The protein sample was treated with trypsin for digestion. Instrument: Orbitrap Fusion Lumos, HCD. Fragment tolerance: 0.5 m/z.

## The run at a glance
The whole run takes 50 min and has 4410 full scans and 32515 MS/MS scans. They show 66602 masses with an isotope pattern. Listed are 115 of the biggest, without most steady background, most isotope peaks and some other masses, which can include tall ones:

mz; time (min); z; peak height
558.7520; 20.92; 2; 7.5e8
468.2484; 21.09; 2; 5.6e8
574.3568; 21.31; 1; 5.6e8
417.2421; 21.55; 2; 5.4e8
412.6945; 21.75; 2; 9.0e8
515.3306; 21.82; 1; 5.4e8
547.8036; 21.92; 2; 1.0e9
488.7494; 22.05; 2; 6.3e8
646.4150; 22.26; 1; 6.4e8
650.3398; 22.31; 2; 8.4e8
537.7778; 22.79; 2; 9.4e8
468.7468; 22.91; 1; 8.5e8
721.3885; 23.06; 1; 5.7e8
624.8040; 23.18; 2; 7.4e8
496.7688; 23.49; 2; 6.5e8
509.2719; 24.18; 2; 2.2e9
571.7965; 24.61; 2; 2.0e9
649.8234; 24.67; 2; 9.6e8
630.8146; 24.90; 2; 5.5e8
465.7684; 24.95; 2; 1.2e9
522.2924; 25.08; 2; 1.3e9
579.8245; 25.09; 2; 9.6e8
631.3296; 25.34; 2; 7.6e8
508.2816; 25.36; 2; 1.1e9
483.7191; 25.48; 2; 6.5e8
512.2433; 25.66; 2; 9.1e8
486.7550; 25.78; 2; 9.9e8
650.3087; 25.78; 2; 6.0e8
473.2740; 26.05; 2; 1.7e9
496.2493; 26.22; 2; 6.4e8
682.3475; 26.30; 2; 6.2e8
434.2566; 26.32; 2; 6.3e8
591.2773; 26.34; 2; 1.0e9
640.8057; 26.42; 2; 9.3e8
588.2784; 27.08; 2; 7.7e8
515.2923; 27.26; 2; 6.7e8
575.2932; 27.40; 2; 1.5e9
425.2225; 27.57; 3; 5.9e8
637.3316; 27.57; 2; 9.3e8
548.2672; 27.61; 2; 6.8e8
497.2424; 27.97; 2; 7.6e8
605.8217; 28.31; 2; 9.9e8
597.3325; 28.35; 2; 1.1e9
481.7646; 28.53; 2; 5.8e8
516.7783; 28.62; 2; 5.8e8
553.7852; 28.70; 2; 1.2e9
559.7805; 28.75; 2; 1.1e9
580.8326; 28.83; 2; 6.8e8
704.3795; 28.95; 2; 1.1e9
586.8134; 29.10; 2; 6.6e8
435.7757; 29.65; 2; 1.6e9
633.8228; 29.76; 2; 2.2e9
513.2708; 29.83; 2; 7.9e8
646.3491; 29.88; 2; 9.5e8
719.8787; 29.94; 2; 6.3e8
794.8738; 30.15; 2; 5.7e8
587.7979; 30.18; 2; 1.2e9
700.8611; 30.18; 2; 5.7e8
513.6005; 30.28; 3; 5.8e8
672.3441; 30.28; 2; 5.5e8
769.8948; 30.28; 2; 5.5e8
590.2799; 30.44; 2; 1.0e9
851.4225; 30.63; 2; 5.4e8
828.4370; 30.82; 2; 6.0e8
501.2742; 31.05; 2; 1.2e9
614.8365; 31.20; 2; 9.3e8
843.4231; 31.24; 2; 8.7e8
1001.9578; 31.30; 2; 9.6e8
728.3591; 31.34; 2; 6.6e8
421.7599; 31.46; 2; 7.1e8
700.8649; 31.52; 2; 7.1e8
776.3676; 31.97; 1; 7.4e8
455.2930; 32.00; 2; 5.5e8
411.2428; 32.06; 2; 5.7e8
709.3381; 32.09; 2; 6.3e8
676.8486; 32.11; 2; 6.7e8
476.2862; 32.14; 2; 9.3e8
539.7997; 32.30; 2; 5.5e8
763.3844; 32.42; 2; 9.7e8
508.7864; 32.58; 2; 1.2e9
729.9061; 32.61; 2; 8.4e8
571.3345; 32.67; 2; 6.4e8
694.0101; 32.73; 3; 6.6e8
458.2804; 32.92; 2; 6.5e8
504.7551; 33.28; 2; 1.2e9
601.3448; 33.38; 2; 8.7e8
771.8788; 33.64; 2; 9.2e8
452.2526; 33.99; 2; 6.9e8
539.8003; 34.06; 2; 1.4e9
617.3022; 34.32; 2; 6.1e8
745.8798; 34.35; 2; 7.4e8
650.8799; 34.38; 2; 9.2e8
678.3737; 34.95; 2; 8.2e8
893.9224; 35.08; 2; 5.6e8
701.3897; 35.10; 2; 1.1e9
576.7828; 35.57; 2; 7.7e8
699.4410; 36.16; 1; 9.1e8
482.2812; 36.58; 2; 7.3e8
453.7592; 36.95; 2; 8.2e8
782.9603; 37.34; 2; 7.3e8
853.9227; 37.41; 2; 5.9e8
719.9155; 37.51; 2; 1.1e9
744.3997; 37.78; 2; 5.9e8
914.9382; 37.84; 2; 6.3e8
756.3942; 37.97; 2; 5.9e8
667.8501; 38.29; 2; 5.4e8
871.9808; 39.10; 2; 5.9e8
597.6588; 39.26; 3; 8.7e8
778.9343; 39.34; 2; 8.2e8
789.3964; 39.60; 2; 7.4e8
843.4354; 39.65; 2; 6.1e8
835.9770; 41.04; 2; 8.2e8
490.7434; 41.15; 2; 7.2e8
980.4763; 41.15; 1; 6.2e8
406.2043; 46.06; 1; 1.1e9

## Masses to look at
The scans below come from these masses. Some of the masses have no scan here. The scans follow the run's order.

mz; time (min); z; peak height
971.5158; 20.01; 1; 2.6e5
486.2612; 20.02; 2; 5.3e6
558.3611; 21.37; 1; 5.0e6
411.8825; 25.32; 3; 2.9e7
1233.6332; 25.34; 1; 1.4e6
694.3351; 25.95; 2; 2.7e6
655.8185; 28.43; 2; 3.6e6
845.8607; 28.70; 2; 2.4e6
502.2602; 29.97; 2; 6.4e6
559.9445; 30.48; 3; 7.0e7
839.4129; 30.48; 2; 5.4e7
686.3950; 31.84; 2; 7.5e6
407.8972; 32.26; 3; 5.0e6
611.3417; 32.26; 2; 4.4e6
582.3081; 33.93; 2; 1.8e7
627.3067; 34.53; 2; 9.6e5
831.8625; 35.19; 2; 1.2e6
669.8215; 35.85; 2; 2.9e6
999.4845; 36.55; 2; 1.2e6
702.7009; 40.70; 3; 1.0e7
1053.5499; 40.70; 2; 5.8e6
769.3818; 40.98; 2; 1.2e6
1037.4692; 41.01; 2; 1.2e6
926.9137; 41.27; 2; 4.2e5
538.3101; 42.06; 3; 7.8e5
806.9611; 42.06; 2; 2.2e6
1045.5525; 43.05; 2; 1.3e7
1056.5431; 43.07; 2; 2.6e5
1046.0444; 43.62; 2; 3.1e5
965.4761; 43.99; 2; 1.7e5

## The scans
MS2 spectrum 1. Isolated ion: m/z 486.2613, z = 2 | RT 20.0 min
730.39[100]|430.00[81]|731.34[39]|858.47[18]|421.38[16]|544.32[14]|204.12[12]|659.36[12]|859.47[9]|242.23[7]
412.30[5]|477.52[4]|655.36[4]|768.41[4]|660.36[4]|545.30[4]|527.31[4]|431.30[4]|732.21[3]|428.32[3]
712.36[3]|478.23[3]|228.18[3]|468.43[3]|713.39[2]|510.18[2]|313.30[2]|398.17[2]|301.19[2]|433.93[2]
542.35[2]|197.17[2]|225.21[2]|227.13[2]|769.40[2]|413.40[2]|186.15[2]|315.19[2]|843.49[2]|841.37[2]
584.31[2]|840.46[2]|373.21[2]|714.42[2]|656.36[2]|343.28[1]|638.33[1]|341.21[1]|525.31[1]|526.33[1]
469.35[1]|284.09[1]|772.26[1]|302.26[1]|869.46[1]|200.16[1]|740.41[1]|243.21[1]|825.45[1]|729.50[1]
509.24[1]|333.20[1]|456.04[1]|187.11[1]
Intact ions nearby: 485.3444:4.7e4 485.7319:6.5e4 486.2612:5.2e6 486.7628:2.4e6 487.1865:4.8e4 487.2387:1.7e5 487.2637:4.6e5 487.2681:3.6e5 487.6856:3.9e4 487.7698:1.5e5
Leading candidate: IKADNPEGK
Conf.: 99%
Annotation: y2 = 204.12, b2 = 242.23, b3 = 313.30, y4-H2O = 412.30, y4-H2O M+1 = 413.40, b4 = 428.32, y8^2+ = 430.00, y5-NH3 = 527.31, b5 = 542.35, y5 = 544.32, y5 M+1 = 545.30, y6 = 659.36, y6 M+1 = 660.36, y7-H2O = 712.36, y7 = 730.39, y7 M+1 = 731.34, b7 = 768.41, b7 M+1 = 769.40, y8 = 858.47, y8 M+1 = 859.47

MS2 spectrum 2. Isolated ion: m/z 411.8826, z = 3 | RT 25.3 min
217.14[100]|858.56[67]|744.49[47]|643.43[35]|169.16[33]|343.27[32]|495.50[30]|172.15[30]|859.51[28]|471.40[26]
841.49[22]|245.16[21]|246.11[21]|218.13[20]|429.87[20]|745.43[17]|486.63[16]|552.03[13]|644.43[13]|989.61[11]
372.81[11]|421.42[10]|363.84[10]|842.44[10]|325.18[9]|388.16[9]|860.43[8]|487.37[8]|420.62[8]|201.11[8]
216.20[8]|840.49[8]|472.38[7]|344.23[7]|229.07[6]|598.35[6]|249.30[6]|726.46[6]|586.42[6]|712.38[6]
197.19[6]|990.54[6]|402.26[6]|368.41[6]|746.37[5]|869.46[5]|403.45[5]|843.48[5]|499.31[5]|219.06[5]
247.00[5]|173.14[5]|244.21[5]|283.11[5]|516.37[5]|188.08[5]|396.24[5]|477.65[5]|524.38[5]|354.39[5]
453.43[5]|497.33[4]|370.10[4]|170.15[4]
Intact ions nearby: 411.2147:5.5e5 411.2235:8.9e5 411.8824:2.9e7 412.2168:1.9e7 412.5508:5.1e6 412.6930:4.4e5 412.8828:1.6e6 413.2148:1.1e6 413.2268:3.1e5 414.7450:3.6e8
Leading candidate: FNIGGGQADRAK
Conf.: 99%
Annotation: b2-H2O = 244.21, y10^3+ = 325.18, y9-H2O^2+ = 421.42, y4-H2O or b5-H2O = 471.40, y10^2+ = 486.63, y9-H2O = 841.49, y9-H2O M+1 = 842.44

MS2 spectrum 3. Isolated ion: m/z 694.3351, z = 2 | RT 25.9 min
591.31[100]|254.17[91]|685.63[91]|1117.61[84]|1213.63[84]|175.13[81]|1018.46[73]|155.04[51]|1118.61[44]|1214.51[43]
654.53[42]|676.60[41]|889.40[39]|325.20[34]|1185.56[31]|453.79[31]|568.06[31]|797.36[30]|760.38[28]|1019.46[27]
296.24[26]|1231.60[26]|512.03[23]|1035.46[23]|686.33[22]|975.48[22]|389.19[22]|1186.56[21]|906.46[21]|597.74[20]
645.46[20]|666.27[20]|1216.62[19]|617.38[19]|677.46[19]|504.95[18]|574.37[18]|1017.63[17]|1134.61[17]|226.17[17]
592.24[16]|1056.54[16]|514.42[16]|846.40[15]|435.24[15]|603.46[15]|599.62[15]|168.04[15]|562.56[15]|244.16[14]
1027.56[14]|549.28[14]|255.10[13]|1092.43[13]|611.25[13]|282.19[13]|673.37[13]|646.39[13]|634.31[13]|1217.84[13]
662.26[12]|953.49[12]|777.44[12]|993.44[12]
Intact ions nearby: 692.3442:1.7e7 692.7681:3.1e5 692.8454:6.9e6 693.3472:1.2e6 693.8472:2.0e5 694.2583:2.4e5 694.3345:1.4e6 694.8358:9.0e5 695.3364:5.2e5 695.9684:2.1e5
Leading candidate: GPVVEEADRMER
Conf.: 99%
Annotation: b2 = 155.04, y1 = 175.13, a3 = 226.17, b3 = 254.17, a4 = 325.20, y6^2+ = 389.19, y3 = 435.24, y7^2+ = 453.79, y9^2+ = 568.06, y4-NH3 = 574.37, y4 = 591.31, y4 M+1 = 592.24, b6 = 611.25, y10^2+ = 617.38, precursor-H2O^2+ = 685.63, y6-NH3 = 760.38, y6 = 777.44, b8 = 797.36, y7-NH3 = 889.40, y7 = 906.46, b9 = 953.49, y8-NH3 = 1018.46, y8-NH3 M+1 = 1019.46, y8 = 1035.46, a10 = 1056.54, y9 = 1134.61, b11 = 1213.63, b11 M+1 = 1214.51, y10-NH3 = 1216.62

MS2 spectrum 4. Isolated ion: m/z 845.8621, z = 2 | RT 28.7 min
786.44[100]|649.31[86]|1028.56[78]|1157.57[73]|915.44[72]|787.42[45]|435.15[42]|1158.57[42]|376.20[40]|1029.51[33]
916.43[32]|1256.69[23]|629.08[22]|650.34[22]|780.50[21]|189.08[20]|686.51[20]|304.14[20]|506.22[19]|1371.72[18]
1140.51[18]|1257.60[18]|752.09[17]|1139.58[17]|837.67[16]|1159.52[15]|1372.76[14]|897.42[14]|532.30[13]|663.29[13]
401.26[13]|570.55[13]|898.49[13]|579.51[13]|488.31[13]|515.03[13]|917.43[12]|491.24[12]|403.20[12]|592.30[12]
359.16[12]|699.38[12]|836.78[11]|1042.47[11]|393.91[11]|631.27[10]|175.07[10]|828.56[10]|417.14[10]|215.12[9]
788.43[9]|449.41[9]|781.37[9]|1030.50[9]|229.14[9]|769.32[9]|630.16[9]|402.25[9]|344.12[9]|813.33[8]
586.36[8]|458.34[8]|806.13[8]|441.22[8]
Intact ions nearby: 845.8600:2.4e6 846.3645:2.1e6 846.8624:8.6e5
Leading candidate: MGMDVELEHGTDNSR
Conf.: 99%
Annotation: y1 = 175.07, b2 = 189.08, y3-NH3 = 359.16, y3 = 376.20, y7^2+ = 393.91, b4-H2O = 417.14, b4 = 435.15, y8^2+ = 458.34, y4 = 491.24, a5 = 506.22, y9^2+ = 515.03, y10^2+ = 579.51, y5 = 592.30, y11^2+ = 629.08, y6-H2O = 631.27, y6 = 649.31, y6 M+1 = 650.34, b6 = 663.29, y12^2+ = 686.51, y13^2+ = 752.09, y7-NH3 = 769.32, y14^2+ = 780.50, y7 = 786.44, y7 M+1 = 787.42, precursor-H2O^2+ = 836.78, y8-H2O = 897.42, y8 = 915.44, y8 M+1 = 916.43, y9 = 1028.56, y9 M+1 = 1029.51, b9 = 1042.47, y10-H2O = 1139.58, y10-NH3 = 1140.51, y10 = 1157.57, y10 M+1 = 1158.57, y11 = 1256.69, y11 M+1 = 1257.60, y12 = 1371.72, y12 M+1 = 1372.76

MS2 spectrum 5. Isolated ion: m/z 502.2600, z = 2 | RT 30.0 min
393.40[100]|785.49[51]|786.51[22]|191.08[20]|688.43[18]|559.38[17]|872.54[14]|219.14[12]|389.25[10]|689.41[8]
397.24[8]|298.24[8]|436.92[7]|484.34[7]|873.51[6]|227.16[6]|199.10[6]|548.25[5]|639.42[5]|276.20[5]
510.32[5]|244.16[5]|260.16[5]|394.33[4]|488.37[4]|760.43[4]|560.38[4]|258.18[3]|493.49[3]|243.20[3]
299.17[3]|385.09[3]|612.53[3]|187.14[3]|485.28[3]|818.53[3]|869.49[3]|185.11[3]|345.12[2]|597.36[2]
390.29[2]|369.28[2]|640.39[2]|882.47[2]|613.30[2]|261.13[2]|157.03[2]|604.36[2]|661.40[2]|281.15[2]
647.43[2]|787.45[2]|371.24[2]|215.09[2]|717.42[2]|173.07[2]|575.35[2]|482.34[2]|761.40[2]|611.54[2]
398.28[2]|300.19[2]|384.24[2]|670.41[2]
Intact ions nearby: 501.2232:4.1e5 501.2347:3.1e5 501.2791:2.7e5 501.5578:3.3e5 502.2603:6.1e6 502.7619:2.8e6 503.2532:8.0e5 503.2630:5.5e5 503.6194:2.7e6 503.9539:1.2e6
Leading candidate: MSPEAVLEK
Conf.: 98%
Annotation: a2 = 191.08, b2 = 219.14, y2-H2O = 258.18, y2 = 276.20, b3-H2O = 298.24, y3-H2O = 371.24, y3 = 389.25, y3 M+1 = 390.29, y7^2+ = 393.40, y4 = 488.37, y5 = 559.38, y5 M+1 = 560.38, b6-H2O = 597.36, y6-H2O = 670.41, y6 = 688.43, y6 M+1 = 689.41, y7 = 785.49, y7 M+1 = 786.51, y8 = 872.54, y8 M+1 = 873.51

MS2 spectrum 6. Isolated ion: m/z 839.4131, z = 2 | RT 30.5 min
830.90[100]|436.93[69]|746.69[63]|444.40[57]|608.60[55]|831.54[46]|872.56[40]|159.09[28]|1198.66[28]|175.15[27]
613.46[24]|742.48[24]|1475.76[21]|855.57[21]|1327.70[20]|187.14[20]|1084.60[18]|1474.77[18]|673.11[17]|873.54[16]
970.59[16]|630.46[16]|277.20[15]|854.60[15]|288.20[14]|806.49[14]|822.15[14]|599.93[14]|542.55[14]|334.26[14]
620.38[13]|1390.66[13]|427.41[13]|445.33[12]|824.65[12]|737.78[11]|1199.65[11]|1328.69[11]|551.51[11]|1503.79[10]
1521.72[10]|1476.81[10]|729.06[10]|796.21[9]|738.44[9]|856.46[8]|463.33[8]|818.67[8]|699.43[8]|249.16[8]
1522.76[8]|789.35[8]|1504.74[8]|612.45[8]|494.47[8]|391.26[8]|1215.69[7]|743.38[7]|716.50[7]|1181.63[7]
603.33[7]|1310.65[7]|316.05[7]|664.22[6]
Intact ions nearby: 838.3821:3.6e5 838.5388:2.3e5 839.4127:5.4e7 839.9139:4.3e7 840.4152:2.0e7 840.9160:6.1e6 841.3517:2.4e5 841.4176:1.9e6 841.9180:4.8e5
Leading candidate: SVFENNDLEADRLR
Conf.: 99%
Annotation: a2 = 159.09, y1 = 175.15, b2 = 187.14, y2 = 288.20, b3 = 334.26, y3-NH3 = 427.41, y7^2+ = 436.93, y3 = 444.40, b4 = 463.33, y8^2+ = 494.47, y9^2+ = 551.51, y10^2+ = 608.60, y5-H2O = 612.45, y5-NH3 = 613.46, y5 = 630.46, y11^2+ = 673.11, y6-NH3 = 742.48, y6-NH3 M+1 = 743.38, y12^2+ = 746.69, b7-NH3 = 789.35, y13^2+ = 796.21, b7 = 806.49, y7-H2O = 854.60, y7-NH3 = 855.57, y7-NH3 M+1 = 856.46, y7 = 872.56, y7 M+1 = 873.54, y8-NH3 = 970.59, y9-NH3 = 1084.60, y10-NH3 = 1198.66, y10-NH3 M+1 = 1199.65, y10 = 1215.69, y11-NH3 = 1327.70, y11-NH3 M+1 = 1328.69, b12 = 1390.66, y12-NH3 = 1474.77, a13 = 1475.76, b13 = 1503.79, b13 M+1 = 1504.74

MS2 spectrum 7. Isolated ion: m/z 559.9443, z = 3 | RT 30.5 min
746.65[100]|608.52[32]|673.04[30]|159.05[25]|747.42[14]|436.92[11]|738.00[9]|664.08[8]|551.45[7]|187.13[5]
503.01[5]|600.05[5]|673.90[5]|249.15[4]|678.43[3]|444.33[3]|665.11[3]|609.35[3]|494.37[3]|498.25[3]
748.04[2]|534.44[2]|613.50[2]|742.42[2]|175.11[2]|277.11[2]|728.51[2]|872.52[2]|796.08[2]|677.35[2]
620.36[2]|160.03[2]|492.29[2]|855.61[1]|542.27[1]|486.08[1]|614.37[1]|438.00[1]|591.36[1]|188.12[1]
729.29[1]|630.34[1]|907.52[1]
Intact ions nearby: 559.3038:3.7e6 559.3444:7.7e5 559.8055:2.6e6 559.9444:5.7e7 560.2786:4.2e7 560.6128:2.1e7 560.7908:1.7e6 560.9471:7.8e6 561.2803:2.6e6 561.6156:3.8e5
The same neutral mass as scan 6, in a different charge state and at about the same time. Shared peaks include scan 6's b2, y3, y7^2+, y8^2+, y10^2+, y11^2+ and y12^2+.
Leading candidate: SVFENNDLEADRLR
Conf.: 99%
Annotation: a2 = 159.05, b2 = 187.13, y7^2+ = 436.92, y3 = 444.33, y8^2+ = 494.37, y12^3+ = 498.25, y10^2+ = 608.52, y5-NH3 = 613.50, y11-H2O^2+ = 664.08, y11^2+ = 673.04, y6-NH3 = 742.42, y12^2+ = 746.65

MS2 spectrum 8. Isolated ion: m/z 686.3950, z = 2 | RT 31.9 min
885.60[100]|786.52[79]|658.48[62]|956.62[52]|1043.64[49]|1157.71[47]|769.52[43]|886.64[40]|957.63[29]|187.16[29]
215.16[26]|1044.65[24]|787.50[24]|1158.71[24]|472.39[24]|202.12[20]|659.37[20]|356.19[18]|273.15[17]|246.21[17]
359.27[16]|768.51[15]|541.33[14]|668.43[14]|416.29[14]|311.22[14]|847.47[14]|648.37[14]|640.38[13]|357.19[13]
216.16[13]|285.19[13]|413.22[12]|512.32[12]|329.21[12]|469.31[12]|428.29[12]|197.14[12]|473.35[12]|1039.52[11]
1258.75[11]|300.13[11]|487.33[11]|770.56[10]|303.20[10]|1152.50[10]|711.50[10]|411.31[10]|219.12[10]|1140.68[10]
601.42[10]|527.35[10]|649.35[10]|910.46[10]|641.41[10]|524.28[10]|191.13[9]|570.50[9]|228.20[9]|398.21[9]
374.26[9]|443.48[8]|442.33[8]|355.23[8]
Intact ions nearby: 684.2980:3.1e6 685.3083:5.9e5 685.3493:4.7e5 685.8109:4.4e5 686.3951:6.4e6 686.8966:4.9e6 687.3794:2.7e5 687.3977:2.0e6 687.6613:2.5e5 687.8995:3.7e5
Leading candidate: LTNSAVQGELLVK
Conf.: 99%
Annotation: a2 = 187.16, b2-H2O = 197.14, b2 = 215.16, y2-H2O = 228.20, y2 = 246.21, b3-H2O = 311.22, b3 = 329.21, y3 = 359.27, b4-H2O = 398.21, b4 = 416.29, y8^2+ = 443.48, b5-H2O = 469.31, y4 = 472.39, b5 = 487.33, y5 = 601.42, y6 = 658.48, y6 M+1 = 659.37, y7-H2O = 768.51, y7-NH3 = 769.52, y7-NH3 M+1 = 770.56, y7 = 786.52, y7 M+1 = 787.50, y8 = 885.60, y8 M+1 = 886.64, y9 = 956.62, y9 M+1 = 957.63, y10 = 1043.64, y10 M+1 = 1044.65, y11-NH3 = 1140.68, y11 = 1157.71, y11 M+1 = 1158.71, y12 = 1258.75

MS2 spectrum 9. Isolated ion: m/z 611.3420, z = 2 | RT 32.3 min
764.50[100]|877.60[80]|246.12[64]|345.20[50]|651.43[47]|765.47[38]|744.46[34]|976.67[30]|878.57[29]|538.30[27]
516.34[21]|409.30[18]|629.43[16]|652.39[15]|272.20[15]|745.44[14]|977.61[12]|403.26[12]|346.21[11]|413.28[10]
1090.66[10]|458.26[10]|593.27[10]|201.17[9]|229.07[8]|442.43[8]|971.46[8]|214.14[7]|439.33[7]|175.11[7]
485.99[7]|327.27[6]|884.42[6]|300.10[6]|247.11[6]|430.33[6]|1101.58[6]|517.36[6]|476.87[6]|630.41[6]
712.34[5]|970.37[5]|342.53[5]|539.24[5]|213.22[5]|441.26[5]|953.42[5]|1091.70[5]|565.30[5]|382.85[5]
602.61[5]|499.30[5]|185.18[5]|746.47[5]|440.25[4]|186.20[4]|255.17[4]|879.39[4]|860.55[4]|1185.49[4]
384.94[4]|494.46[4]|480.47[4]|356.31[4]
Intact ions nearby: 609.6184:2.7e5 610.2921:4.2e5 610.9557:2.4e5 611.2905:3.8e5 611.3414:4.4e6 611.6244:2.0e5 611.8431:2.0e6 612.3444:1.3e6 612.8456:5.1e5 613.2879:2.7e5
Leading candidate: MNVILLEHPR
Conf.: 99%
Annotation: y1 = 175.11, b2-NH3 = 229.07, b2 = 246.12, y2-NH3 = 255.17, y2 = 272.20, b3-H2O = 327.27, b3 = 345.20, y6^2+ = 382.85, y3 = 409.30, a4 = 430.33, y7^2+ = 439.33, b4-NH3 = 441.26, b4 = 458.26, y4 = 538.30, y4 M+1 = 539.24, y5 = 651.43, y5 M+1 = 652.39, y6 = 764.50, y6 M+1 = 765.47, y7-NH3 = 860.55, y7 = 877.60, y7 M+1 = 878.57, y8 = 976.67, y8 M+1 = 977.61, y9 = 1090.66, y9 M+1 = 1091.70

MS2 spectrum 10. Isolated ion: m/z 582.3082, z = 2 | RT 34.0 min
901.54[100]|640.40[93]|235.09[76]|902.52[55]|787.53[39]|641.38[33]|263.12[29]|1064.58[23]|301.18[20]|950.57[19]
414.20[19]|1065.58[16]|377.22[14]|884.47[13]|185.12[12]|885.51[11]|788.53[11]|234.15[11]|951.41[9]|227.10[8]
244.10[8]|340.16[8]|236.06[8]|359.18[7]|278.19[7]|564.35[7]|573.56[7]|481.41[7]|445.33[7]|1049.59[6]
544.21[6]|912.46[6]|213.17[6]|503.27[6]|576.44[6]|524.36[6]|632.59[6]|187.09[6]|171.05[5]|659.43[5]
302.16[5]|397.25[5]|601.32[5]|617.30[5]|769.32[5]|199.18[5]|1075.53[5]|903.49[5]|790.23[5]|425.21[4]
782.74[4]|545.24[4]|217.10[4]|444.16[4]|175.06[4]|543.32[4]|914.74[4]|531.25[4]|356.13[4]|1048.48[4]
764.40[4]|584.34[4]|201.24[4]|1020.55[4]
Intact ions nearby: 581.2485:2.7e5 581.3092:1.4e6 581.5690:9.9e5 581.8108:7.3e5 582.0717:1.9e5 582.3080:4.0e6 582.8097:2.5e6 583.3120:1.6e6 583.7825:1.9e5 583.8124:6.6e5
Leading candidate: VYNFPEIGPK
Conf.: 99%
Annotation: y2-NH3 = 227.10, a2 = 235.09, y2 = 244.10, b2 = 263.12, y3 = 301.18, b3-H2O = 359.18, b3 = 377.22, y4-NH3 = 397.25, y4 = 414.20, b4 = 524.36, y5 = 543.32, y6 = 640.40, y6 M+1 = 641.38, y7 = 787.53, y7 M+1 = 788.53, y8-NH3 = 884.47, y8 = 901.54, y8 M+1 = 902.52, y9 = 1064.58, y9 M+1 = 1065.58

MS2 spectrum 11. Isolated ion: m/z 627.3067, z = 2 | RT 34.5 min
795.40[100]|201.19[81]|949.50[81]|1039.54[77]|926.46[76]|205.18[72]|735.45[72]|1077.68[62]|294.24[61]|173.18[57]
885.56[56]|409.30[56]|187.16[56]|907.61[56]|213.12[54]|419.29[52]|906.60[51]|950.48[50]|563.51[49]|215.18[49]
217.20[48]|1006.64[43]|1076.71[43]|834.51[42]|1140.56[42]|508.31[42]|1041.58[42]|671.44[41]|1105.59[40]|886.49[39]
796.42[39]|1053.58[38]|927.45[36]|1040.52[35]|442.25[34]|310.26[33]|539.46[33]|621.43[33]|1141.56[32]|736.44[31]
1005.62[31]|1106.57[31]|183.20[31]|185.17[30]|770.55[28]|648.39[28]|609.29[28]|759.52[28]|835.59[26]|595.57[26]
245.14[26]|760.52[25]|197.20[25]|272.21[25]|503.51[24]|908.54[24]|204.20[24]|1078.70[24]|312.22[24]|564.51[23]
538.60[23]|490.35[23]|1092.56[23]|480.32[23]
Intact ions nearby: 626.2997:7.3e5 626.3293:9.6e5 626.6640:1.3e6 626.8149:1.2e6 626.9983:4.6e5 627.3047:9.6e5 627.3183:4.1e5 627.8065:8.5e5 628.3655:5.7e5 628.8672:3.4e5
Leading candidate: FGVDVN[Deamidated]LVDM[Oxidation]K
Conf.: 85%
Annotation: b2-H2O = 187.16, b2 = 205.18, y2 = 294.24, y3 = 409.30, b4 = 419.29, y4-H2O or a5 = 490.35, y4 = 508.31, y5 = 621.43, y6 = 736.44, y8 = 950.48, y10 = 1106.57

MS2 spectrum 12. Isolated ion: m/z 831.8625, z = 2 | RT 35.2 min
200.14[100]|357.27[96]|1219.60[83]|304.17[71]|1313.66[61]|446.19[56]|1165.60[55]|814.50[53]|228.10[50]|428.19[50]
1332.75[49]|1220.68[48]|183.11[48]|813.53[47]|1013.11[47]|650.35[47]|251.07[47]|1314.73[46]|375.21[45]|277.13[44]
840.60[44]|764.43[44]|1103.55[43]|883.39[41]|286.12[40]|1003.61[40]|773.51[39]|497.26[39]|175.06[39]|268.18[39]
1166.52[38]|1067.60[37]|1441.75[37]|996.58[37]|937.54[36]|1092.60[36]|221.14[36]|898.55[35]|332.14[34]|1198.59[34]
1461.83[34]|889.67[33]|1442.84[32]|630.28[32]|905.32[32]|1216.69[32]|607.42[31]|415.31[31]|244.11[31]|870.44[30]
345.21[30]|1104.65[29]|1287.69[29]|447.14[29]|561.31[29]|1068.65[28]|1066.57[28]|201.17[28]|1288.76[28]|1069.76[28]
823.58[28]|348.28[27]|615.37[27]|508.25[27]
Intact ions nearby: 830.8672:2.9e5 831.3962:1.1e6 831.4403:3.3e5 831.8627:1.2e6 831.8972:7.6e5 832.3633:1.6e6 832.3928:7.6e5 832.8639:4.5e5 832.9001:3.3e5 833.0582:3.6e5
Leading candidate: SIFVC[Carbamidomethyl]Q[Deamidated]SC[Carbamidomethyl]GYESPK
Conf.: 25%
Annotation: b2-H2O = 183.11, y2 = 244.11, b3 = 348.28, b5 = 607.42, y7 = 840.60, y10 = 1216.69

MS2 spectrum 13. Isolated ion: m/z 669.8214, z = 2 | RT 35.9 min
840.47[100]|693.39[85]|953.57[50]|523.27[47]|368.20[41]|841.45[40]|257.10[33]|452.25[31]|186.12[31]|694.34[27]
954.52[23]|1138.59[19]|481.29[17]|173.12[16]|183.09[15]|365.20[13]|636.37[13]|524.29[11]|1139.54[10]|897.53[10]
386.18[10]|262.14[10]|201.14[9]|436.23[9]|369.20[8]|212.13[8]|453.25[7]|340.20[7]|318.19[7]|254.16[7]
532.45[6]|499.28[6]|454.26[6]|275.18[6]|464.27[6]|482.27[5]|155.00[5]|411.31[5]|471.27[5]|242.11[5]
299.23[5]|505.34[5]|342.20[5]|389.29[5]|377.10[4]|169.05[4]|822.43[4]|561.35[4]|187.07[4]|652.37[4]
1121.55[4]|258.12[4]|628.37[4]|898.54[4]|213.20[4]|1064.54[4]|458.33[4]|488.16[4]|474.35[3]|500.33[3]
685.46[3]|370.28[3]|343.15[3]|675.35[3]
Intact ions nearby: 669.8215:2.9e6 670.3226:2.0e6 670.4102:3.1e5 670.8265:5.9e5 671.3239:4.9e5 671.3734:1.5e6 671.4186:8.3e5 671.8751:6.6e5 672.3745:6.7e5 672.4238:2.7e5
Leading candidate: EAGQLFGIASCDK
Conf.: 99%
Annotation: a2 = 173.12, b2-H2O = 183.09, b2 = 201.14, b3 = 258.12, y2 = 262.14, y3 = 365.20, b4-H2O = 368.20, b4 = 386.18, y4 = 452.25, y4 M+1 = 453.25, a5 = 471.27, b5-H2O = 481.29, b5 = 499.28, y5-H2O = 505.34, y5 = 523.27, y5 M+1 = 524.29, b6-H2O = 628.37, y6 = 636.37, b7-H2O = 685.46, y7 = 693.39, y7 M+1 = 694.34, y8-H2O = 822.43, y8 = 840.47, y8 M+1 = 841.45, y9 = 953.57, y9 M+1 = 954.52, y10-NH3 = 1064.54, y11-NH3 = 1121.55, y11 = 1138.59, y11 M+1 = 1139.54

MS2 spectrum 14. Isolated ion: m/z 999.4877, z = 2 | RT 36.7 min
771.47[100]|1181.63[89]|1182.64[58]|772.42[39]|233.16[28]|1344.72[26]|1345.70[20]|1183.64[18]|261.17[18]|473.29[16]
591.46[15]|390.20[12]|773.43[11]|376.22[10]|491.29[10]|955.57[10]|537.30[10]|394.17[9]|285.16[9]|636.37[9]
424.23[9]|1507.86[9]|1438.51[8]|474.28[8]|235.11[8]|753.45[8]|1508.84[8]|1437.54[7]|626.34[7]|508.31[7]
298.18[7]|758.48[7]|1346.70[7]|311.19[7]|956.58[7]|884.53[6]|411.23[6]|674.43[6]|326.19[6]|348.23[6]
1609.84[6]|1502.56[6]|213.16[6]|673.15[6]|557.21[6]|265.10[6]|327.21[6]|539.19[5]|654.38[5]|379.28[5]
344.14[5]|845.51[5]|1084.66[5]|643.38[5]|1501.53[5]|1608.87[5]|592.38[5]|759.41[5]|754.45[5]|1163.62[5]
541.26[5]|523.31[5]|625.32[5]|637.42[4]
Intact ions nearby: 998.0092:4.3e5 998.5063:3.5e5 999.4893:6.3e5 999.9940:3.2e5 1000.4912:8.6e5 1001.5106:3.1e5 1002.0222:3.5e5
Leading candidate: FIETYYPEAIPHLSSCK
Conf.: 99%
Annotation: a2 or y2-NH3 = 233.16, b2 = 261.17, b3 = 390.20, y4 = 424.23, b4-H2O = 473.29, b4 = 491.29, y5 = 537.30, y11^2+ = 591.46, a5 = 626.34, b5-H2O = 636.37, b5-H2O M+1 = 637.42, b5 = 654.38, y6 = 674.43, y7-H2O = 753.45, y7 = 771.47, y7 M+1 = 772.42, y8 = 884.53, y9 = 955.57, y9 M+1 = 956.58, y10 = 1084.66, y11-H2O = 1163.62, y11 = 1181.63, y11 M+1 = 1182.64, y12 = 1344.72, y12 M+1 = 1345.70, y13 = 1507.86, y13 M+1 = 1508.84, y14 = 1608.87, y14 M+1 = 1609.84

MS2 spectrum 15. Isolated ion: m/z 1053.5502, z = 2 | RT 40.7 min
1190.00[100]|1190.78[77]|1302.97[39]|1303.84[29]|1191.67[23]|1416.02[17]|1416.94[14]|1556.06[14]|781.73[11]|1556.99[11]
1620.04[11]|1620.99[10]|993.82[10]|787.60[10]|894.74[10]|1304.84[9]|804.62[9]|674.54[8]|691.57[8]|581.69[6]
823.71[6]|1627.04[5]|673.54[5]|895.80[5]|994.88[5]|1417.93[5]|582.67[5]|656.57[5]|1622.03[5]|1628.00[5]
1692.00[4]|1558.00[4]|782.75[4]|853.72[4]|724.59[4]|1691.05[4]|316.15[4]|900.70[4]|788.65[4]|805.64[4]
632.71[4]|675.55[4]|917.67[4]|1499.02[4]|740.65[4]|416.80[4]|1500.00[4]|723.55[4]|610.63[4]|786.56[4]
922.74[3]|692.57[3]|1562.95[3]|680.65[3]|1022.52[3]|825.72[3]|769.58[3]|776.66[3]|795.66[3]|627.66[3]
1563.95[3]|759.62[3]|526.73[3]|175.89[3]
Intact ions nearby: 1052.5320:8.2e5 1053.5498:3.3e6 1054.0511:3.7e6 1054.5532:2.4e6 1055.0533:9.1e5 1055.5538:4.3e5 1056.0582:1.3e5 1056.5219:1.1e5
Leading candidate: TANEAGM[Oxidation]IIPVVITVYQDR
Conf.: 99%
Annotation: y4 = 581.69, b7-H2O = 673.54, b7-NH3 = 674.54, b7-NH3 M+1 = 675.55, y5 = 680.65, b7 = 691.57, b7 M+1 = 692.57, a8 = 776.66, y6 = 781.73, y6 M+1 = 782.75, b8-H2O = 786.56, b8-NH3 = 787.60, b8-NH3 M+1 = 788.65, b8 = 804.62, b8 M+1 = 805.64, y7 = 894.74, y7 M+1 = 895.80, b9-NH3 = 900.70, b9 = 917.67, y8 = 993.82, y8 M+1 = 994.88, y10 = 1190.00, y11 = 1302.97, y11 M+1 = 1303.84, y12 = 1416.02, y12 M+1 = 1416.94, y13 = 1562.95, y13 M+1 = 1563.95, y14 = 1620.04, y14 M+1 = 1620.99, y15 = 1691.05, y15 M+1 = 1692.00

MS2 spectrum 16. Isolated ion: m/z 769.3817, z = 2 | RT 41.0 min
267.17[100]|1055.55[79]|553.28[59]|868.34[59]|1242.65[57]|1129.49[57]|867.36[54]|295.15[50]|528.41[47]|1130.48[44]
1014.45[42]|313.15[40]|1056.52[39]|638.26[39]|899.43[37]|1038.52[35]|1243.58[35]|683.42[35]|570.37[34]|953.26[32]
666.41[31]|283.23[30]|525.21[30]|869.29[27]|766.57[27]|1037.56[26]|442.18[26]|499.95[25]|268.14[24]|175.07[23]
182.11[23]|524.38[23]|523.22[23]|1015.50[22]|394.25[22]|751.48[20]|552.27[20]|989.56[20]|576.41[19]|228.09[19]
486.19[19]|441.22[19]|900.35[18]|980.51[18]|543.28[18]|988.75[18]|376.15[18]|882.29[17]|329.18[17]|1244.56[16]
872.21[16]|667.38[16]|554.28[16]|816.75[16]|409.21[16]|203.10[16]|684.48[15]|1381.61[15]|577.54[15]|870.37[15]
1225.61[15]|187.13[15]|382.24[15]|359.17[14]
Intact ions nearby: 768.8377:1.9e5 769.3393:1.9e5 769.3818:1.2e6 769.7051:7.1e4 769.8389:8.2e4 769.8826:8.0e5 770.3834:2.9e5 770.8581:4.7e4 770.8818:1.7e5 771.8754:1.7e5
Leading candidate: QIDNVITDVGVAMY
Conf.: 90%
Annotation: y1 = 182.11, y2-H2O = 295.15, y2 = 313.15, a3 = 329.18, y5-NH3 = 523.22, b5-H2O = 552.27, b5-NH3 = 553.28, b5-NH3 M+1 = 554.28, b5 = 570.37, b6-NH3 = 666.41, b6-NH3 M+1 = 667.38, b6 = 683.42, b6 M+1 = 684.48, b8 = 899.43, b8 M+1 = 900.35, b9-H2O = 980.51, b10-H2O = 1037.56, b10-NH3 = 1038.52, b10 = 1055.55, b10 M+1 = 1056.52, b12 = 1225.61

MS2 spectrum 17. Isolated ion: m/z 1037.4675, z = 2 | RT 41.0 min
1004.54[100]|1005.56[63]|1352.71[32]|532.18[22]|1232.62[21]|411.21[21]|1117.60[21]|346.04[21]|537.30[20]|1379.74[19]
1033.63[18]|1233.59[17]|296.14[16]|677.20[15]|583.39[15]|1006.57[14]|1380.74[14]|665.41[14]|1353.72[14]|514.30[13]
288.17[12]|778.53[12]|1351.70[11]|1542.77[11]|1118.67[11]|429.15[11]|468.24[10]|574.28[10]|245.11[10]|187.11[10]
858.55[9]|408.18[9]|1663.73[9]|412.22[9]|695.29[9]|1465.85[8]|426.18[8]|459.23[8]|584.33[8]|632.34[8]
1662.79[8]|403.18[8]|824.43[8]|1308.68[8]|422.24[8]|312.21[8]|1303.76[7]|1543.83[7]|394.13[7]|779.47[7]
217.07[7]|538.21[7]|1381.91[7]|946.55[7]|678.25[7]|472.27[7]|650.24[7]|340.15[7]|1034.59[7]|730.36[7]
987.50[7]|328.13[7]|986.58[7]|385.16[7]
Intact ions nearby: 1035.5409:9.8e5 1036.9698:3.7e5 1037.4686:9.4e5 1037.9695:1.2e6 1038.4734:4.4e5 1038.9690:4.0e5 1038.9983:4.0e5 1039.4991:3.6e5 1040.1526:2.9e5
Leading candidate: DATDEYFDIPELQDFQK
Conf.: 99%
Annotation: b2 = 187.11, b3 = 288.17, b4-H2O = 385.16, b4 = 403.18, y3 = 422.24, b5-H2O = 514.30, b5 = 532.18, y4 = 537.30, y4 M+1 = 538.21, y5 = 665.41, b6-H2O = 677.20, b6 = 695.29, y6 = 778.53, y6 M+1 = 779.47, b7-H2O = 824.43, y8-H2O = 986.58, y8-NH3 = 987.50, y8 = 1004.54, y8 M+1 = 1005.56, y9 = 1117.60, y9 M+1 = 1118.67, y10 = 1232.62, y10 M+1 = 1233.59, y11 = 1379.74, y11 M+1 = 1380.74, y12 = 1542.77, y12 M+1 = 1543.83

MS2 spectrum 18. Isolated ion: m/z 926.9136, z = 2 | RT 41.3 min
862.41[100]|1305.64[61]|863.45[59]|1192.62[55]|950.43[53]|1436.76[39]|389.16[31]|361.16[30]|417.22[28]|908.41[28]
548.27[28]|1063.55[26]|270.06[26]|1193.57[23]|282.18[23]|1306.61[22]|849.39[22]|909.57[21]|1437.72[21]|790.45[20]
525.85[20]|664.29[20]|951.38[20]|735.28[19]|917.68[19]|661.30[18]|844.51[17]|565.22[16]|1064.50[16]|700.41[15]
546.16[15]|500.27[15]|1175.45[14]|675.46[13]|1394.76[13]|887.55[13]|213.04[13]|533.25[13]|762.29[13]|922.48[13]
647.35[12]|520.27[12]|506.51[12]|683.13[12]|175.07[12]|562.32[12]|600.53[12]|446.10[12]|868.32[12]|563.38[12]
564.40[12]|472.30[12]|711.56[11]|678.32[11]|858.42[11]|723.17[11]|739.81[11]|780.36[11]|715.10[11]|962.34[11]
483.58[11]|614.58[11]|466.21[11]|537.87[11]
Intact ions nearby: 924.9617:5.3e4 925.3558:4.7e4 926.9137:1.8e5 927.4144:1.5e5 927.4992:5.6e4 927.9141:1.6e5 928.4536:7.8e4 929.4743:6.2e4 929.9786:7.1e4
Leading candidate: DPGFMLEITNAMGDGER
Conf.: 99%
Annotation: y1 = 175.07, b2 = 213.04, b3 = 270.06, y3 = 361.16, a4 = 389.16, b4 = 417.22, a5 = 520.27, y5 = 533.25, b5 = 548.27, b6 = 661.30, y6 = 664.29, y7 = 735.28, a7 = 762.29, b7 = 790.45, y8 = 849.39, y9 = 950.43, y9 M+1 = 951.38, y10 = 1063.55, y10 M+1 = 1064.50, y11 = 1192.62, y11 M+1 = 1193.57, y12 = 1305.64, y12 M+1 = 1306.61, y13 = 1436.76, y13 M+1 = 1437.72

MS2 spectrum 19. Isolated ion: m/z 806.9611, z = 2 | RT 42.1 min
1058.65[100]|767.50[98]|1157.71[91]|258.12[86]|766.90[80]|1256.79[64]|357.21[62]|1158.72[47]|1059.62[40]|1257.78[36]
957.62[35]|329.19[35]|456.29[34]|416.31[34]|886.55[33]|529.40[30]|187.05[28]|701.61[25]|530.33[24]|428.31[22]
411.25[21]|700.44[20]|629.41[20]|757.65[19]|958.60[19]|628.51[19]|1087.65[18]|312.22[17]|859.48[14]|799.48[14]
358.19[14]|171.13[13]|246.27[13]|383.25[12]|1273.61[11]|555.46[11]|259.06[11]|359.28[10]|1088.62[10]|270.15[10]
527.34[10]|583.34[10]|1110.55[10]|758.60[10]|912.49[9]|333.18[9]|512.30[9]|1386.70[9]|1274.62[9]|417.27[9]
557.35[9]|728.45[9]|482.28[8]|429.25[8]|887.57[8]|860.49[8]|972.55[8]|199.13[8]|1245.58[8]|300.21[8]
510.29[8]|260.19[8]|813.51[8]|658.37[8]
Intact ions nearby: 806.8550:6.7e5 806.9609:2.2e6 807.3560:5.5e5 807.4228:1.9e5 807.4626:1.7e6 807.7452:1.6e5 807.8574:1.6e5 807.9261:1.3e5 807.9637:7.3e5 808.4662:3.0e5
Leading candidate: GEAVVVTAEEVIGIVK
Conf.: 99%
Annotation: b2 = 187.05, y2 = 246.27, b3 = 258.12, a4 = 329.19, b4 = 357.21, b4 M+1 = 358.19, y3 = 359.28, y4 = 416.31, y4 M+1 = 417.27, a5 = 428.31, b5 = 456.29, y5-NH3 = 512.30, a6 = 527.34, y5 = 529.40, b6 = 555.46, y6 = 628.51, y7 = 757.65, y7 M+1 = 758.60, y8 = 886.55, y8 M+1 = 887.57, y9 = 957.62, y9 M+1 = 958.60, y10 = 1058.65, y10 M+1 = 1059.62, y11 = 1157.71, y11 M+1 = 1158.72, y12 = 1256.79, y12 M+1 = 1257.78

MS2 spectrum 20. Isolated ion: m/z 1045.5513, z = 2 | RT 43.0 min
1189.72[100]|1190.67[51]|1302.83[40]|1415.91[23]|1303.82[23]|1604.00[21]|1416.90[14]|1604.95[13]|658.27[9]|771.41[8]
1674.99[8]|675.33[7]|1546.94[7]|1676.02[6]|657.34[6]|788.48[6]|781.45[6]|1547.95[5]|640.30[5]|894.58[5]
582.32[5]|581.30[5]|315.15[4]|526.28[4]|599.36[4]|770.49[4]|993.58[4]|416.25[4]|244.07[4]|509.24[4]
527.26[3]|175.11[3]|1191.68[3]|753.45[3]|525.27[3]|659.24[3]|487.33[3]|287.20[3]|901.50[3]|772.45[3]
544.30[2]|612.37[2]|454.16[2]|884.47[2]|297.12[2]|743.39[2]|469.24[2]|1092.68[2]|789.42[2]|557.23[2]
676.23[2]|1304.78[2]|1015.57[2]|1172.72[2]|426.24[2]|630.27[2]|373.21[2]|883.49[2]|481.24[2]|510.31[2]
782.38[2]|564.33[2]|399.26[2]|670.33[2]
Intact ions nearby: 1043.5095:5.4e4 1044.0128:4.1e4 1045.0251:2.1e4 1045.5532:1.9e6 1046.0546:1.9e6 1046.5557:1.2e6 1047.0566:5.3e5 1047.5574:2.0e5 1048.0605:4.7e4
Against scan 15, the neutral mass is about 16.00 Da lighter. The peaks in common include scan 15's y4, y6, y7, y8, y10, y11 and y12. Moved by the same mass: scan 15's b7 to 675.33, b8 to 788.48, b9 to 901.50, y13 to 1546.94, y14 to 1604.00.
Leading candidate: TANEAGMIIPVVITVYQDR
Conf.: 99%
Annotation: y1 = 175.11, b3 = 287.20, b4-NH3 = 399.26, b4 = 416.25, b5-H2O = 469.24, b5 = 487.33, b6-H2O = 526.28, b6 = 544.30, y4-NH3 = 564.33, y4 = 581.30, b7-H2O = 657.34, b7-NH3 = 658.27, b7-NH3 M+1 = 659.24, b7 = 675.33, b7 M+1 = 676.23, b8-H2O = 770.49, b8-NH3 = 771.41, b8-NH3 M+1 = 772.45, y6 = 781.45, y6 M+1 = 782.38, b8 = 788.48, b8 M+1 = 789.42, b9-H2O = 883.49, b9-NH3 = 884.47, y7 = 894.58, b9 = 901.50, y8 = 993.58, y9 = 1092.68, y10-NH3 = 1172.72, y10 = 1189.72, y10 M+1 = 1190.67, y11 = 1302.83, y11 M+1 = 1303.82, y12 = 1415.91, y12 M+1 = 1416.90, y13 = 1546.94, y13 M+1 = 1547.95, y14 = 1604.00, y14 M+1 = 1604.95, y15 = 1674.99, y15 M+1 = 1676.02

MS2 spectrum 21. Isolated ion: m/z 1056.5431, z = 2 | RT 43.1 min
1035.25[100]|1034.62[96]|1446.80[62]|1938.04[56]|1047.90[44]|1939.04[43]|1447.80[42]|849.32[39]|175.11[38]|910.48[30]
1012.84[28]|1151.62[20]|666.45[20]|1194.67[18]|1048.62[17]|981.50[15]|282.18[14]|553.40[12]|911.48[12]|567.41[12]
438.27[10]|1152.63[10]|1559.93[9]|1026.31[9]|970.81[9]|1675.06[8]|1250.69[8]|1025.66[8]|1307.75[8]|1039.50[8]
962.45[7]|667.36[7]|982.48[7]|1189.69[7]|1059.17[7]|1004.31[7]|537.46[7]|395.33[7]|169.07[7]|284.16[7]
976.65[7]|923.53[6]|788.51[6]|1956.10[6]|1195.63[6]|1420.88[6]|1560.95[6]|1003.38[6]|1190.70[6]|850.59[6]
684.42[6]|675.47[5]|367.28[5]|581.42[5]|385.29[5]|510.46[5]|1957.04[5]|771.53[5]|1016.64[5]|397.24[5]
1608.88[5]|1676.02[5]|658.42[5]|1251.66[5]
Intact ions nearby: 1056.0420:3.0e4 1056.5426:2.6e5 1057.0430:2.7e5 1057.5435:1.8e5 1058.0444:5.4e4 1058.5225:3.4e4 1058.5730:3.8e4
Leading candidate: no reliable match

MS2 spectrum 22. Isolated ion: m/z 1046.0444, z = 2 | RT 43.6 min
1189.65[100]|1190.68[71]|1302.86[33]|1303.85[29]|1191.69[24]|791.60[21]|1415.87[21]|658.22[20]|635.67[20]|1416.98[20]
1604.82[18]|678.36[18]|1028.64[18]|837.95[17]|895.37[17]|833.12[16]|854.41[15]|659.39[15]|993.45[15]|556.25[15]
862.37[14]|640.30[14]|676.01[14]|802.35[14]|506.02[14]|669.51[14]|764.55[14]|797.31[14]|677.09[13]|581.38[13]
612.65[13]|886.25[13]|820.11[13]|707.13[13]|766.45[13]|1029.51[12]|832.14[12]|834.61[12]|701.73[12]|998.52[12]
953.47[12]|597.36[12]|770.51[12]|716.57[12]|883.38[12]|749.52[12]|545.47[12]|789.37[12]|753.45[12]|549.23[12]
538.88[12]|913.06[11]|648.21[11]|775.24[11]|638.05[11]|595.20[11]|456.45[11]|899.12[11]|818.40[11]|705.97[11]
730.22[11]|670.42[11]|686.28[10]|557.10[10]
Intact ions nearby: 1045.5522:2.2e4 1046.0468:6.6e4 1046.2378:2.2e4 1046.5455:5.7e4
Relative to scan 20, this peptide measures about 0.99 Da heavier. Recurring here: scan 20's y4, y8, y10, y11 and y12.
Leading candidate: TAN[Deamidated]EAGMIIPVVITVYQDR
Conf.: 55%
Annotation: y4 = 581.38, a7 = 648.21, b7-H2O = 658.22, b8 = 789.37, y15^2+ = 837.95, y8 = 993.45, y10 = 1189.65, y10 M+1 = 1190.68, y11 = 1302.86, y11 M+1 = 1303.85, y12 = 1415.87, y12 M+1 = 1416.98

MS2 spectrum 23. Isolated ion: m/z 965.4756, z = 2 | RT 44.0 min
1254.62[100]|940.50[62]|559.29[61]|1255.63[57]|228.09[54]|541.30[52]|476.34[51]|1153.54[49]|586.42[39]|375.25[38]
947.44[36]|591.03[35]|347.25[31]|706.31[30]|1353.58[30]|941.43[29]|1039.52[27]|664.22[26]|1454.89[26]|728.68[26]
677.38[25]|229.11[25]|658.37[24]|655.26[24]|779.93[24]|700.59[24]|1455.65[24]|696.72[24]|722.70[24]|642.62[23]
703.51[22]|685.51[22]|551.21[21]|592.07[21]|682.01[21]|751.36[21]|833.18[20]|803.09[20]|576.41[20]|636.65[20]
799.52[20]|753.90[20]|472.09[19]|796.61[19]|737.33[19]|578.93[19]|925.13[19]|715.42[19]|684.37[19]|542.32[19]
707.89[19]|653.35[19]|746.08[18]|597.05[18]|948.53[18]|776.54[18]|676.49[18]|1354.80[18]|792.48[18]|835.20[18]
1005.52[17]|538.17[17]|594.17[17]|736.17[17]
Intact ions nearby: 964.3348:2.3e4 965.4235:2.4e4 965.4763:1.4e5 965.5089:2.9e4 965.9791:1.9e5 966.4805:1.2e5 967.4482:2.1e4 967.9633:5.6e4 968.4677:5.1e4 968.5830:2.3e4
Leading candidate: [Carbamyl]-ALFTTVTNVSFDDESIK
Conf.: 85%
Annotation: b2 = 228.09, y3 or a3 = 347.25, b3 = 375.25, y4 = 476.34, b5-H2O = 559.29, b6-H2O = 658.37, b6 = 676.49, y12^2+ = 677.38, y6 = 706.31, y8 = 940.50, y8 M+1 = 941.43, y9 = 1039.52, y10 = 1153.54, y11 = 1254.62, y11 M+1 = 1255.63, y12 = 1353.58

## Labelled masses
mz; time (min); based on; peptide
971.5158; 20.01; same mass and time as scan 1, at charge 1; IKADNPEGK
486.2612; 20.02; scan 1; IKADNPEGK
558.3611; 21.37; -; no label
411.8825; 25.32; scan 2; FNIGGGQADRAK
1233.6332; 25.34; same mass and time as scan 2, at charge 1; FNIGGGQADRAK
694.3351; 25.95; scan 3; GPVVEEADRMER
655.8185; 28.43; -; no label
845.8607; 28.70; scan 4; MGMDVELEHGTDNSR
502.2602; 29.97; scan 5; MSPEAVLEK
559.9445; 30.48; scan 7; SVFENNDLEADRLR
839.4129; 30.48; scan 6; SVFENNDLEADRLR
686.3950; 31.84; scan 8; LTNSAVQGELLVK
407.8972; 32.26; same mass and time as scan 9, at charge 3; MNVILLEHPR
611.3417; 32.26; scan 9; MNVILLEHPR
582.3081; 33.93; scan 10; VYNFPEIGPK
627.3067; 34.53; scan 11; FGVDVN[Deamidated]LVDM[Oxidation]K
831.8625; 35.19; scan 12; SIFVC[Carbamidomethyl]Q[Deamidated]SC[Carbamidomethyl]GYESPK (only a guess)
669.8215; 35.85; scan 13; EAGQLFGIASCDK
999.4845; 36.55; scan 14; FIETYYPEAIPHLSSCK
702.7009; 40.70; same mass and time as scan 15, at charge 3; TANEAGM[Oxidation]IIPVVITVYQDR
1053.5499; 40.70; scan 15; TANEAGM[Oxidation]IIPVVITVYQDR
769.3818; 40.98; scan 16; QIDNVITDVGVAMY
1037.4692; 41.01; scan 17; DATDEYFDIPELQDFQK
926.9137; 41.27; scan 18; DPGFMLEITNAMGDGER
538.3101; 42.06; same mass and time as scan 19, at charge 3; GEAVVVTAEEVIGIVK
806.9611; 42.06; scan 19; GEAVVVTAEEVIGIVK
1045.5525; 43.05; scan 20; TANEAGMIIPVVITVYQDR
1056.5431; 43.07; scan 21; no label
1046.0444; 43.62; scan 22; TAN[Deamidated]EAGMIIPVVITVYQDR (uncertain)
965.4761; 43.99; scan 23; [Carbamyl]-ALFTTVTNVSFDDESIK